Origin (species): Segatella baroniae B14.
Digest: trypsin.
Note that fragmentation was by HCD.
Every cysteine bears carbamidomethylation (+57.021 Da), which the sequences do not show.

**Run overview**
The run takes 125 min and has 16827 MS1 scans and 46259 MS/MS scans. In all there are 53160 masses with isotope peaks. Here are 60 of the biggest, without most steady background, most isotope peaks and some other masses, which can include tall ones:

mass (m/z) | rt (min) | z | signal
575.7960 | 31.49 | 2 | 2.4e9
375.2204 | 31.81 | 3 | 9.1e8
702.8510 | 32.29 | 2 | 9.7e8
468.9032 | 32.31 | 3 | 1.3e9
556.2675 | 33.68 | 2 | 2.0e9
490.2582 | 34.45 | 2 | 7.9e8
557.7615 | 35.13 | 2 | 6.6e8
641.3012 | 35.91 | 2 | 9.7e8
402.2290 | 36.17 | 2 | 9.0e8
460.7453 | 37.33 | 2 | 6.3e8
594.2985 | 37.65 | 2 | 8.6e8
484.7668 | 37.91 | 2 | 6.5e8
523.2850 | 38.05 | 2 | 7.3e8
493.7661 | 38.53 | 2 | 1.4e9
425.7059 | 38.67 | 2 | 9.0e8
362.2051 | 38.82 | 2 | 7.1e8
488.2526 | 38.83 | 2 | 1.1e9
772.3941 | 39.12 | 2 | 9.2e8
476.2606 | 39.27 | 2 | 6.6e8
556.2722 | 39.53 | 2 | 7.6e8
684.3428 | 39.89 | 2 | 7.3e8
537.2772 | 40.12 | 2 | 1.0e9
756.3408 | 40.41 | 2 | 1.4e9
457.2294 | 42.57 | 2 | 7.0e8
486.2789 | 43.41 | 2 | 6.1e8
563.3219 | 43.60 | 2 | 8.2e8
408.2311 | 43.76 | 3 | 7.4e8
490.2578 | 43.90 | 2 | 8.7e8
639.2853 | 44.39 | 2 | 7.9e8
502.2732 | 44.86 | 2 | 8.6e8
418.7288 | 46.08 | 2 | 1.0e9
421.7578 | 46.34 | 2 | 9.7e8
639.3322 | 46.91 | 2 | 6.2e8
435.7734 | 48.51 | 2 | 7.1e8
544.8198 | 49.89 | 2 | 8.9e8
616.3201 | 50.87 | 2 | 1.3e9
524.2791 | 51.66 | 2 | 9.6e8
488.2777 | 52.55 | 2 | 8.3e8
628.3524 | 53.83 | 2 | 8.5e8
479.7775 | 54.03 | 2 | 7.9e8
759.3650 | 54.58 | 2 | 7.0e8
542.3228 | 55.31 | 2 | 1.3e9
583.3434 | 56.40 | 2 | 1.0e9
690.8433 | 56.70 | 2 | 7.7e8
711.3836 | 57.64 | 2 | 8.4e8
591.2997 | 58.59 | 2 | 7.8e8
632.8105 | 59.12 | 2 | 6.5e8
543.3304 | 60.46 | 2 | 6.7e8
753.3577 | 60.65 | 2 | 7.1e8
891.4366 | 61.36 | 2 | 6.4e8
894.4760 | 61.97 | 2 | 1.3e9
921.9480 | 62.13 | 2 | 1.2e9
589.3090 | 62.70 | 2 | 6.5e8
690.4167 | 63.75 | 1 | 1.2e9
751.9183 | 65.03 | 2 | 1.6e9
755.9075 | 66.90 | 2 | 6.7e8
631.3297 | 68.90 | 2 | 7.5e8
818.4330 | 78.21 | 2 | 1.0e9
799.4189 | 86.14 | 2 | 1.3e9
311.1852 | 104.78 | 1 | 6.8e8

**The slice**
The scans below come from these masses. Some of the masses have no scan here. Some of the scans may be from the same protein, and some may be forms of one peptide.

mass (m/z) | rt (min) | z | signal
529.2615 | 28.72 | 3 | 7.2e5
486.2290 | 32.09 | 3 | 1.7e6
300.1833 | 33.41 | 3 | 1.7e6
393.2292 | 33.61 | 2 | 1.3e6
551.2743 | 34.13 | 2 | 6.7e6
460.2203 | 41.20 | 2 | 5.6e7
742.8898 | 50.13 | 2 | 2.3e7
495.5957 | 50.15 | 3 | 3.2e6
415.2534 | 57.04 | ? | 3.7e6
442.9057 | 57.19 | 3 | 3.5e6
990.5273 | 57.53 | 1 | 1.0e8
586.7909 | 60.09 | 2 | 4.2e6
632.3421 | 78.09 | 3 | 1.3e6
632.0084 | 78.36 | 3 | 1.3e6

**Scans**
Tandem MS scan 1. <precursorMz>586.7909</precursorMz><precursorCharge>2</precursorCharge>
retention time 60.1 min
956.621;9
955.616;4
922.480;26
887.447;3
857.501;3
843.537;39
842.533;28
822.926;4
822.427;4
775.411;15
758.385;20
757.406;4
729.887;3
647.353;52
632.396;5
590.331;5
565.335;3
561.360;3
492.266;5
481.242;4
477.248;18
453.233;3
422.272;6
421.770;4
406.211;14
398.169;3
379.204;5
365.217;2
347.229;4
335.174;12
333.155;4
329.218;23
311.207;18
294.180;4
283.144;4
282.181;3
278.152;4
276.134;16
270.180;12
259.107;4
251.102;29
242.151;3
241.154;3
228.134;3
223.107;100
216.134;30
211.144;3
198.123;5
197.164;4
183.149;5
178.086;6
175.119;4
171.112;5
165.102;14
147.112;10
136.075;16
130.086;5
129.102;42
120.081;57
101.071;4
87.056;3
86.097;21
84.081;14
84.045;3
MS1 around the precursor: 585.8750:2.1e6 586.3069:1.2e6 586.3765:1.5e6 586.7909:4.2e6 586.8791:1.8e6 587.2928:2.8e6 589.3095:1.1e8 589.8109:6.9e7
Matched peaks:
mz,ion
147.112,y1 +K
278.152,y2 +M
335.174,y3 +G
406.211,y4 +A
477.248,y5 +A
590.331,y6 +I
647.353,y7 +G
775.411,y8 +Q
922.480,y9 +F
251.102,b2 +SY
398.169,b3 +F
129.102,y1-H2O
130.086,y1-NH3
758.385,y8-NH3
453.233,y9-NH3 2+
223.107,a2
171.112,int(GI)
242.151,int(GIA)
276.134,int(FQ)
333.155,int(FQG)
84.045,imm(Q-NH3)
84.081,imm(K-NH3)
86.097,imm(L/I)
101.071,imm(Q)
120.081,imm(F)
136.075,imm(Y)
Sequence: SYFQGIAAGMK
Confidence in the match: almost certain, 99%
From: NADH-ubiquinone oxidoreductase, Nqo9 subunit (Nqo9) (nuoI, D8DWN7, Segatella baroniae)
Likely interfering peptide: SKLPIATLSLK (2+, m/z 585.88): b2 216.134, b3 329.218, y3 347.229, y5 561.360, y6 632.396, y8 842.533, y9 955.616

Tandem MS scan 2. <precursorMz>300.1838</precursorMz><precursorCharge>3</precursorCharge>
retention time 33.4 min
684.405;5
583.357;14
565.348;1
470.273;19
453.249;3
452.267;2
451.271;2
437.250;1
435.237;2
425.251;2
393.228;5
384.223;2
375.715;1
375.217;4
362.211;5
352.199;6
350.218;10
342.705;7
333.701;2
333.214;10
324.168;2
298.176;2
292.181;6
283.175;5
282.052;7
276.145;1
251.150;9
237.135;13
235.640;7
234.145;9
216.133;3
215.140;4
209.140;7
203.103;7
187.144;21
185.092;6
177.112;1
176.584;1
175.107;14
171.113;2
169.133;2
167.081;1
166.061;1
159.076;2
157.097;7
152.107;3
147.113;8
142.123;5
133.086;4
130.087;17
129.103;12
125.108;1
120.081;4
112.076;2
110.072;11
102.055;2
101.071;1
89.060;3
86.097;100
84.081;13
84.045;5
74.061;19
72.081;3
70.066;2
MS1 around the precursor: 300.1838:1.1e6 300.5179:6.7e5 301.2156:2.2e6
Matched peaks:
mz,ion
147.113,y1 +K
74.061,y1 2+
234.145,y2 +S
333.214,y3 +V
470.273,y4 +H
235.640,y4 2+
583.357,y5 +L
292.181,y5 2+
684.405,y6 +T
342.705,y6 2+
393.228,y7 2+ +T
215.140,b2 +LT
129.103,y1-H2O
130.087,y1-NH3
216.133,y2-H2O
452.267,y4-H2O
453.249,y4-NH3
565.348,y5-H2O
283.175,y5-H2O 2+
333.701,y6-H2O 2+
384.223,y7-H2O 2+
298.176,b3-H2O
187.144,a2
175.107,int(TT-CO)
185.092,int(TT-H2O)
203.103,int(TT)
209.140,int(HV-CO)
237.135,int(HV)
251.150,int(LH)
324.168,int(HVS)
350.218,int(LHV)
352.199,int(TLH)
437.250,int(LHVS)
72.081,imm(V)
84.081,imm(K-NH3)
86.097,imm(L/I)
110.072,imm(H)
Sequence: LTTLHVSK
Confidence in the match: almost certain, 99%
From: NADH-ubiquinone oxidoreductase, Nqo9 subunit (Nqo9) (nuoI, D8DWN7, Segatella baroniae)

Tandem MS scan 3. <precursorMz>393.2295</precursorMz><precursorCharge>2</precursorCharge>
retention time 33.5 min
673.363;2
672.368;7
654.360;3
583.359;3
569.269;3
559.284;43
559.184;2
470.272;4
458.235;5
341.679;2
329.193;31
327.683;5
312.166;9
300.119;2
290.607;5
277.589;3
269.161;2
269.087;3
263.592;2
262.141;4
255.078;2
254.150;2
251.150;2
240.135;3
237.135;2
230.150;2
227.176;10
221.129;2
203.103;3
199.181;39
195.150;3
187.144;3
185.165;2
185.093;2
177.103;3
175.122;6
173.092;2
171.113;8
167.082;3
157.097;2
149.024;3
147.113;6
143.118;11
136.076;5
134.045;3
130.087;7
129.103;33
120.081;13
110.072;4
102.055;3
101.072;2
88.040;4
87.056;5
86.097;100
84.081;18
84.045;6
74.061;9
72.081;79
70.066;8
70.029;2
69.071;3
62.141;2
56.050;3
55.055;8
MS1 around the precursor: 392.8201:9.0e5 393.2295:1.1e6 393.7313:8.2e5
Matched peaks: no ion series assigned
Sequence: no reliable match

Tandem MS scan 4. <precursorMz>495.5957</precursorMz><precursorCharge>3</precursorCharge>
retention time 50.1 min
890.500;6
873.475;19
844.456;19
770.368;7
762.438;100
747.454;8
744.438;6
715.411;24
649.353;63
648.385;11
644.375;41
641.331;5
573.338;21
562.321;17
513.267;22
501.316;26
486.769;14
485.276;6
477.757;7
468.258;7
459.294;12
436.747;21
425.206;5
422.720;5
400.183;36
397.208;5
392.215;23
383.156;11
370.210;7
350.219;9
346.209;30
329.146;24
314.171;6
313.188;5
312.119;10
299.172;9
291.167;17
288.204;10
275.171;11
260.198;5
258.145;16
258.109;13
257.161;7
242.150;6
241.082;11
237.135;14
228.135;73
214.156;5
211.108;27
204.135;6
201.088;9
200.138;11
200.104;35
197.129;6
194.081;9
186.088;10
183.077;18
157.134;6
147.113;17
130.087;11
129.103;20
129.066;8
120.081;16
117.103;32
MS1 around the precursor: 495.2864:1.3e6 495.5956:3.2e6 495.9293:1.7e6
Matched peaks:
mz,ion
147.113,y1 +K
275.171,y2 +Q
346.209,y3 +A
459.294,y4 +I
573.338,y5 +N
644.375,y6 +A
715.411,y7 +A
844.456,y8 +E
200.104,b2 +AQ
329.146,b3 +E
400.183,b4 +A
513.267,b5 +I
641.331,b6 +Q
770.368,b7 +E
129.103,y1-H2O
130.087,y1-NH3
257.161,y2-H2O
258.145,y2-NH3
477.757,y9-H2O 2+
183.077,b2-NH3
312.119,b3-NH3
383.156,b4-NH3
485.276,a5
299.172,int(ANI)
313.188,int(AIQ)
314.171,int(EAI)
370.210,int(AANI)
Sequence: AQEAIQEAANIAQK
Confidence in the match: almost certain, 99%
From: Chaperone protein ClpB (clpB, D8DVM8, Segatella baroniae)

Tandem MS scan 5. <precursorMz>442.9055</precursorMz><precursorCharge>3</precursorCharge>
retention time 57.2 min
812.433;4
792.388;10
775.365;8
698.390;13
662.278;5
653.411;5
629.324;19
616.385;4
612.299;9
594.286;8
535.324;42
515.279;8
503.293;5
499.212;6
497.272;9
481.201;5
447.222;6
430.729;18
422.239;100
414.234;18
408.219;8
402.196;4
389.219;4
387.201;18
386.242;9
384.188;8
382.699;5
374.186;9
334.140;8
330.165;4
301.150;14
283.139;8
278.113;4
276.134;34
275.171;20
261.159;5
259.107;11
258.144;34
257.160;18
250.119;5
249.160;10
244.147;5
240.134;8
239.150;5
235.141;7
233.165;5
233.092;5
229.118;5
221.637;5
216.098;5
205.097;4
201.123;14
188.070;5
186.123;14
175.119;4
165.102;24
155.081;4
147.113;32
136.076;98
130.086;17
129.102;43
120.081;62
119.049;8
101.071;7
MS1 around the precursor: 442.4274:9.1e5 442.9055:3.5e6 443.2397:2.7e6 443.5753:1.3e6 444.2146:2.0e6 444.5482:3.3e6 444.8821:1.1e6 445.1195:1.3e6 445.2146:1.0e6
Matched peaks:
mz,ion
147.113,y1 +K
275.171,y2 +Q
422.239,y3 +F
535.324,y4 +I
698.390,y5 +Y
812.433,y6 +N
186.123,b2 +GK
301.150,b3 +D
414.234,b4 +I
515.279,b5 +T
258.144,b5 2+
629.324,b6 +N
792.388,b7 +Y
129.102,y1-H2O
130.086,y1-NH3
257.160,y2-H2O
283.139,b3-H2O
497.272,b5-H2O
612.299,b6-NH3
775.365,b7-NH3
386.242,a4
201.123,int(DI-CO)
216.098,int(TN)
229.118,int(DI)
233.165,int(IF-CO)
250.119,int(NY-CO)
261.159,int(IF)
276.134,int(FQ)
278.113,int(NY)
330.165,int(DIT)
389.219,int(IFQ)
101.071,imm(Q)
120.081,imm(F)
136.076,imm(Y)
Sequence: GKDITNYIFQK
Confidence in the match: almost certain, 99%
From: Chaperone protein ClpB (clpB, D8DVM8, Segatella baroniae)

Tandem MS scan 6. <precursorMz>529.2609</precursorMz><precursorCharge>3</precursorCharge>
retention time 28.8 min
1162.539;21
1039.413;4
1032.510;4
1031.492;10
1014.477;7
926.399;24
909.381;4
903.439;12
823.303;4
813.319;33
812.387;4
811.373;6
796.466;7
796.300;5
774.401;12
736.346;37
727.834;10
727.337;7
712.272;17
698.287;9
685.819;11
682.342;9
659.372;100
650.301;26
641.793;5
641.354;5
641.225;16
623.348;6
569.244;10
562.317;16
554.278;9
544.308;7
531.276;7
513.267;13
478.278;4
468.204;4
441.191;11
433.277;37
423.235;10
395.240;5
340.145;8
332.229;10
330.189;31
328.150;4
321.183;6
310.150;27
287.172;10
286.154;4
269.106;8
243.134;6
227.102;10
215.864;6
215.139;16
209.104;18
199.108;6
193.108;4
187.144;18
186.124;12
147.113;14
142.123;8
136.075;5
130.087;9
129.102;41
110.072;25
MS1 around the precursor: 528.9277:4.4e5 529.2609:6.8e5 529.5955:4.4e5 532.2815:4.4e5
Matched peaks:
mz,ion
147.113,y1 +K
332.229,y3 +GK
433.277,y4 +T
562.317,y5 +E
659.372,y6 +P
330.189,y6 2+
774.401,y7 +D
903.439,y8 +E
1031.492,y9 +Q
1162.539,y10 +M
650.301,y11 2+ +H
685.819,y12 2+ +A
736.346,y13 2+ +T
215.139,b2 +IT
423.235,b4 +AH
554.278,b5 +M
682.342,b6 +Q
811.373,b7 +E
926.399,b8 +D
129.102,y1-H2O
130.087,y1-NH3
544.308,y5-H2O
641.354,y6-H2O
321.183,y6-H2O 2+
1014.477,y9-NH3
641.793,y11-NH3 2+
727.337,y13-H2O 2+
727.834,y13-NH3 2+
909.381,b8-NH3
187.144,a2
395.240,a4
186.124,int(GK)
199.108,int(PE-CO)
209.104,int(AH)
227.102,int(PE)
269.106,int(HM)
287.172,int(TGK)
310.150,int(TAH)
328.150,int(PET)
340.145,int(AHM)
441.191,int(TAHM)
468.204,int(AHMQ)
513.267,int(PETGK)
110.072,imm(H)
Sequence: ITAHMQEDPETGKK at M+1
Confidence in the match: almost certain, 99%
From: NADH-ubiquinone oxidoreductase, Nqo9 subunit (Nqo9) (nuoI, D8DWN7, Segatella baroniae)

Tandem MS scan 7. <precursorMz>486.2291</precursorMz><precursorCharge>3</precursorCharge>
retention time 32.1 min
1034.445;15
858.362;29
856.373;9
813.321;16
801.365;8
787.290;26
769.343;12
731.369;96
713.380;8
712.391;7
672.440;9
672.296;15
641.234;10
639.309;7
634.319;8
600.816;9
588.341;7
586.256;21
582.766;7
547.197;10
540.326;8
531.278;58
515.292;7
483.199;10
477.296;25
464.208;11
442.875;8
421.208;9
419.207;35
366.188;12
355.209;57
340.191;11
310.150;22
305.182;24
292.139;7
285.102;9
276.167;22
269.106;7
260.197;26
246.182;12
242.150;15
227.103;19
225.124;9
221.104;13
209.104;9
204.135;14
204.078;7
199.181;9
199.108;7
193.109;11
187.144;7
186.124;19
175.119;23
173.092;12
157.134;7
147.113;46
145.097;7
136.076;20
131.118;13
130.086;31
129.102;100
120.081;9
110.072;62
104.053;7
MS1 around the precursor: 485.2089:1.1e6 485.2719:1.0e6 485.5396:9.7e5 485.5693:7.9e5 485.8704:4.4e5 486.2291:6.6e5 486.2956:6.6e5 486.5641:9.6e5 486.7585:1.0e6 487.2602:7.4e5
Matched peaks:
mz,ion
147.113,y1 +K
204.135,y2 +G
305.182,y3 +T
531.278,y5 +PE
1034.445,y9
586.256,y10 2+ +H
672.296,y12 2+ +TA
129.102,y1-H2O
130.086,y1-NH3
186.124,y2-H2O
209.104,y4-NH3 2+
187.144,a2
292.139,int(TAH-H2O)
310.150,int(TAH)
104.053,imm(M)
110.072,imm(H)
Sequence: ITAHMQEDPETGK
Confidence in the match: almost certain, 99%
From: NADH-ubiquinone oxidoreductase, Nqo9 subunit (Nqo9) (nuoI, D8DWN7, Segatella baroniae)

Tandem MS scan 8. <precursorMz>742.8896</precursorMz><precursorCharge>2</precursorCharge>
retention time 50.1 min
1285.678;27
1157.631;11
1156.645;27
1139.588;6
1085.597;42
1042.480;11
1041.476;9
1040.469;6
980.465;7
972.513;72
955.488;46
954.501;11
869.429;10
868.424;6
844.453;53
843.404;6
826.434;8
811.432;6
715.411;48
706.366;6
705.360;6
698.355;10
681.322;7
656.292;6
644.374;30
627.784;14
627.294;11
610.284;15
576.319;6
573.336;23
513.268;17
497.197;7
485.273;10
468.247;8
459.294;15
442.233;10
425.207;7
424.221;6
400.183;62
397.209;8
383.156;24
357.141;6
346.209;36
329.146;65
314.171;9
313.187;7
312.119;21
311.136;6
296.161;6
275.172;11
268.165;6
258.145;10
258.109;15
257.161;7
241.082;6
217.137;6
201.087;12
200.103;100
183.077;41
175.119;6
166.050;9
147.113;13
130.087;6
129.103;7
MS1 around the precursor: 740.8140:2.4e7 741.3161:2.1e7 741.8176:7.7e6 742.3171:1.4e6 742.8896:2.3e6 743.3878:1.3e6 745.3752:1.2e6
Same neutral mass as scan 4, at another charge and at about the same time. The peaks in common include scan 4's y1, y2, y3, y4, y5, y6, y7 and y8.
Matched peaks:
mz,ion
147.113,y1 +K
275.172,y2 +Q
346.209,y3 +A
459.294,y4 +I
573.336,y5 +N
644.374,y6 +A
715.411,y7 +A
844.453,y8 +E
972.513,y9 +Q
1085.597,y10 +I
1156.645,y11 +A
1285.678,y12 +E
200.103,b2 +AQ
329.146,b3 +E
400.183,b4 +A
513.268,b5 +I
129.103,y1-H2O
130.087,y1-NH3
257.161,y2-H2O
258.145,y2-NH3
954.501,y9-H2O
955.488,y9-NH3
183.077,b2-NH3
311.136,b3-H2O
312.119,b3-NH3
383.156,b4-NH3
485.273,a5
201.087,int(EA)
258.109,int(QE)
296.161,int(EAI-H2O)
313.187,int(AIQ)
314.171,int(EAI)
442.233,int(QEAI)
Sequence: AQEAIQEAANIAQK
Confidence in the match: almost certain, 99%
From: Chaperone protein ClpB (clpB, D8DVM8, Segatella baroniae)

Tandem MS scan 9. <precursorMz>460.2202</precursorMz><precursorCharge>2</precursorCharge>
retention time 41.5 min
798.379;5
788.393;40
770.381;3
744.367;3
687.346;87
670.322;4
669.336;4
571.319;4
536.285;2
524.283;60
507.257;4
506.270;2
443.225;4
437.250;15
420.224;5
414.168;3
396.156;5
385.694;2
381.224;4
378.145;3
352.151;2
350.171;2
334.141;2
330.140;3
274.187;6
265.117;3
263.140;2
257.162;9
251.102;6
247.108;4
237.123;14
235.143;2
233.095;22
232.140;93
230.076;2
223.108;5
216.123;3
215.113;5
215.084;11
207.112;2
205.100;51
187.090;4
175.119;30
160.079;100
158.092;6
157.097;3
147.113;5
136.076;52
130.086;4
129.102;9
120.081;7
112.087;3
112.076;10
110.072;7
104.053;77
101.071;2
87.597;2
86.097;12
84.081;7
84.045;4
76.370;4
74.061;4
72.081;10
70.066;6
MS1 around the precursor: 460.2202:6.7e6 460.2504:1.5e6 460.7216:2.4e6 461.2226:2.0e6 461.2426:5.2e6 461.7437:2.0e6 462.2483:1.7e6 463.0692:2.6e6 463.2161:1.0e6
Matched peaks: no ion series assigned
Sequence: not identified

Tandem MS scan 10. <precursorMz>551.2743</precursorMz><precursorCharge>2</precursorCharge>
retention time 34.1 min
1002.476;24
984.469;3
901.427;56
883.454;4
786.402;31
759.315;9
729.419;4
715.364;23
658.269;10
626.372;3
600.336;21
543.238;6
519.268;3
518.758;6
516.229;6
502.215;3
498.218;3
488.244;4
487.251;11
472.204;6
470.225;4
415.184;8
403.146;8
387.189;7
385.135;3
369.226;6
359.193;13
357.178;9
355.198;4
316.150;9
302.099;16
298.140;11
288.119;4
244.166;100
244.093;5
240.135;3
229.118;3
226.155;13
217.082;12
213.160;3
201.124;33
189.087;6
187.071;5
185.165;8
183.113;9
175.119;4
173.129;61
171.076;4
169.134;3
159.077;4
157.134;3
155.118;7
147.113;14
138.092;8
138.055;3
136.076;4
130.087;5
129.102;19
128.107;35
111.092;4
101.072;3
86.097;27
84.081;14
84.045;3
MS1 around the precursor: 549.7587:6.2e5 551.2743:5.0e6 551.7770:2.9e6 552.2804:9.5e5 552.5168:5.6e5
Matched peaks:
mz,ion
147.113,y1 +K
244.166,y2 +P
359.193,y3 +D
487.251,y4 +Q
600.336,y5 +L
715.364,y6 +D
786.402,y7 +A
901.427,y8 +D
1002.476,y9 +T
201.124,b2 +VT
316.150,b3 +D
387.189,b4 +A
502.215,b5 +D
129.102,y1-H2O
130.087,y1-NH3
226.155,y2-H2O
470.225,y4-NH3
984.469,y9-H2O
183.113,b2-H2O
298.140,b3-H2O
173.129,a2
159.077,int(DA-CO)
187.071,int(DA)
189.087,int(TD-CO)
217.082,int(TD)
229.118,int(DL)
244.093,int(QD)
288.119,int(TDA)
302.099,int(DAD)
357.178,int(DLQ)
403.146,int(TDAD)
415.184,int(DADL)
472.204,int(DLQD)
84.045,imm(Q-NH3)
84.081,imm(K-NH3)
86.097,imm(L/I)
101.072,imm(Q)
Sequence: VTDADLQDPK
Confidence in the match: almost certain, 99%
From: NADH-ubiquinone oxidoreductase, Nqo9 subunit (Nqo9) (nuoI, D8DWN7, Segatella baroniae)

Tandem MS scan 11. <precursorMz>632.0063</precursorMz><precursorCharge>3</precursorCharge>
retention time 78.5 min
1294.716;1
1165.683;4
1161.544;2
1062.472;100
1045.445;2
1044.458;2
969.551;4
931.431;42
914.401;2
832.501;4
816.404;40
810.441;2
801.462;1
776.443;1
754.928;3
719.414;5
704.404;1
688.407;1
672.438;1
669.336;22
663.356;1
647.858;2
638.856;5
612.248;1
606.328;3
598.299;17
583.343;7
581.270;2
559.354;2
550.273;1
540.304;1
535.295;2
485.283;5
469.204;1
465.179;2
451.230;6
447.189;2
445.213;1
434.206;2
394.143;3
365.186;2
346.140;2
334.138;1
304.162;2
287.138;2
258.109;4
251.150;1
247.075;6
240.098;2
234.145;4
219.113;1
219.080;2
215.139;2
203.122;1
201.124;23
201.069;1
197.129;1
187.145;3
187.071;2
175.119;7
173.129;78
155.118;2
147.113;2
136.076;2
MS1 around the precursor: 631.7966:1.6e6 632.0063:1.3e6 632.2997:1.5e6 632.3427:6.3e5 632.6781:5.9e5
Matched peaks:
mz,ion
147.113,y1 +K
234.145,y2 +S
365.186,y3 +M
535.295,y5 +GI
606.328,y6 +A
719.414,y7 +L
832.501,y8 +L
969.551,y9 +H
485.283,y9 2+
1165.683,y11 +PV
583.343,y11 2+
1294.716,y12 +E
647.858,y12 2+
704.404,y13 2+ +I
754.928,y14 2+ +T
258.109,b3 +AGE
638.856,y12-H2O 2+
810.441,y15-NH3 2+
240.098,b3-H2O
469.204,b5-H2O
Sequence: AGEQTIEPVHLLAGIMSK
Confidence in the match: highly likely, 90%
From: Chaperone protein ClpB (clpB, D8DVM8, Segatella baroniae)

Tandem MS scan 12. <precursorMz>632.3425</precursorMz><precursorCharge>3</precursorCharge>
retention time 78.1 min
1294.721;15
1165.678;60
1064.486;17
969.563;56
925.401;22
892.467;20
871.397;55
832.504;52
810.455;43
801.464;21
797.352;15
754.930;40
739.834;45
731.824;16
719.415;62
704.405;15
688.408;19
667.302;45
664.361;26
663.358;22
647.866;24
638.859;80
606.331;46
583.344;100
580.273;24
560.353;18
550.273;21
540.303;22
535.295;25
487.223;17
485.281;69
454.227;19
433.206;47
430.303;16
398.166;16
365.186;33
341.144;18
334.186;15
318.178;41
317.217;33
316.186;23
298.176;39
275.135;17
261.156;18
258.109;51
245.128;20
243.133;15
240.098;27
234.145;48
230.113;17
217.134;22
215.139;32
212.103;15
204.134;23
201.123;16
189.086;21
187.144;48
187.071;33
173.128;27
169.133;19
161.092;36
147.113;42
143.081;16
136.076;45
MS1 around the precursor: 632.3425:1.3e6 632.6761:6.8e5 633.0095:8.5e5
Matched peaks:
mz,ion
147.113,y1 +K
234.145,y2 +S
365.186,y3 +M
535.295,y5 +GI
606.331,y6 +A
719.415,y7 +L
832.504,y8 +L
969.563,y9 +H
485.281,y9 2+
1165.678,y11 +PV
583.344,y11 2+
1294.721,y12 +E
647.866,y12 2+
704.405,y13 2+ +I
754.930,y14 2+ +T
258.109,b3 +AGE
638.859,y12-H2O 2+
810.455,y15-NH3 2+
240.098,b3-H2O
230.113,a3
187.071,int(GE)
187.144,int(TI-CO)
215.139,int(TI)
243.133,int(IE)
334.186,int(PVH)
560.353,int(PVHLL)
Sequence: AGEQTIEPVHLLAGIMSK at M+1
Confidence in the match: almost certain, 99%
From: Chaperone protein ClpB (clpB, D8DVM8, Segatella baroniae)

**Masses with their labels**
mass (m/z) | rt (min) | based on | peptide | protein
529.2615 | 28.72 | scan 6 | ITAHMQEDPETGKK at M+1 | nuoI
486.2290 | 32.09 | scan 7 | ITAHMQEDPETGK | nuoI
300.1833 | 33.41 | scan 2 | LTTLHVSK | nuoI
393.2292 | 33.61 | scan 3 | unassigned | -
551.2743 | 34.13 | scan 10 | VTDADLQDPK | nuoI
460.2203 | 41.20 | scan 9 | unassigned | -
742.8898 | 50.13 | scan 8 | AQEAIQEAANIAQK | clpB
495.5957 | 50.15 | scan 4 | AQEAIQEAANIAQK | clpB
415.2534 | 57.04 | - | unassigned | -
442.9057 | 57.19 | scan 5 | GKDITNYIFQK | clpB
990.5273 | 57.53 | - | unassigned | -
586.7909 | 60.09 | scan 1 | SYFQGIAAGMK | nuoI
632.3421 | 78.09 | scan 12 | AGEQTIEPVHLLAGIMSK at M+1 | clpB
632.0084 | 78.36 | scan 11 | AGEQTIEPVHLLAGIMSK | clpB

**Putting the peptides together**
- Scans 1, 2, 6, 7 and 10: 5 peptides of NADH-ubiquinone oxidoreductase, Nqo9 subunit (Nqo9) (nuoI, D8DWN7, Segatella baroniae). These scans cover residues 7-17, 44-51, 62-71 and 101-114 of its 193 residues.
- Scans 4, 5, 8, 11 and 12: 3 peptides of Chaperone protein ClpB (clpB, D8DVM8, Segatella baroniae). These scans cover residues 10-52 of its 862 residues.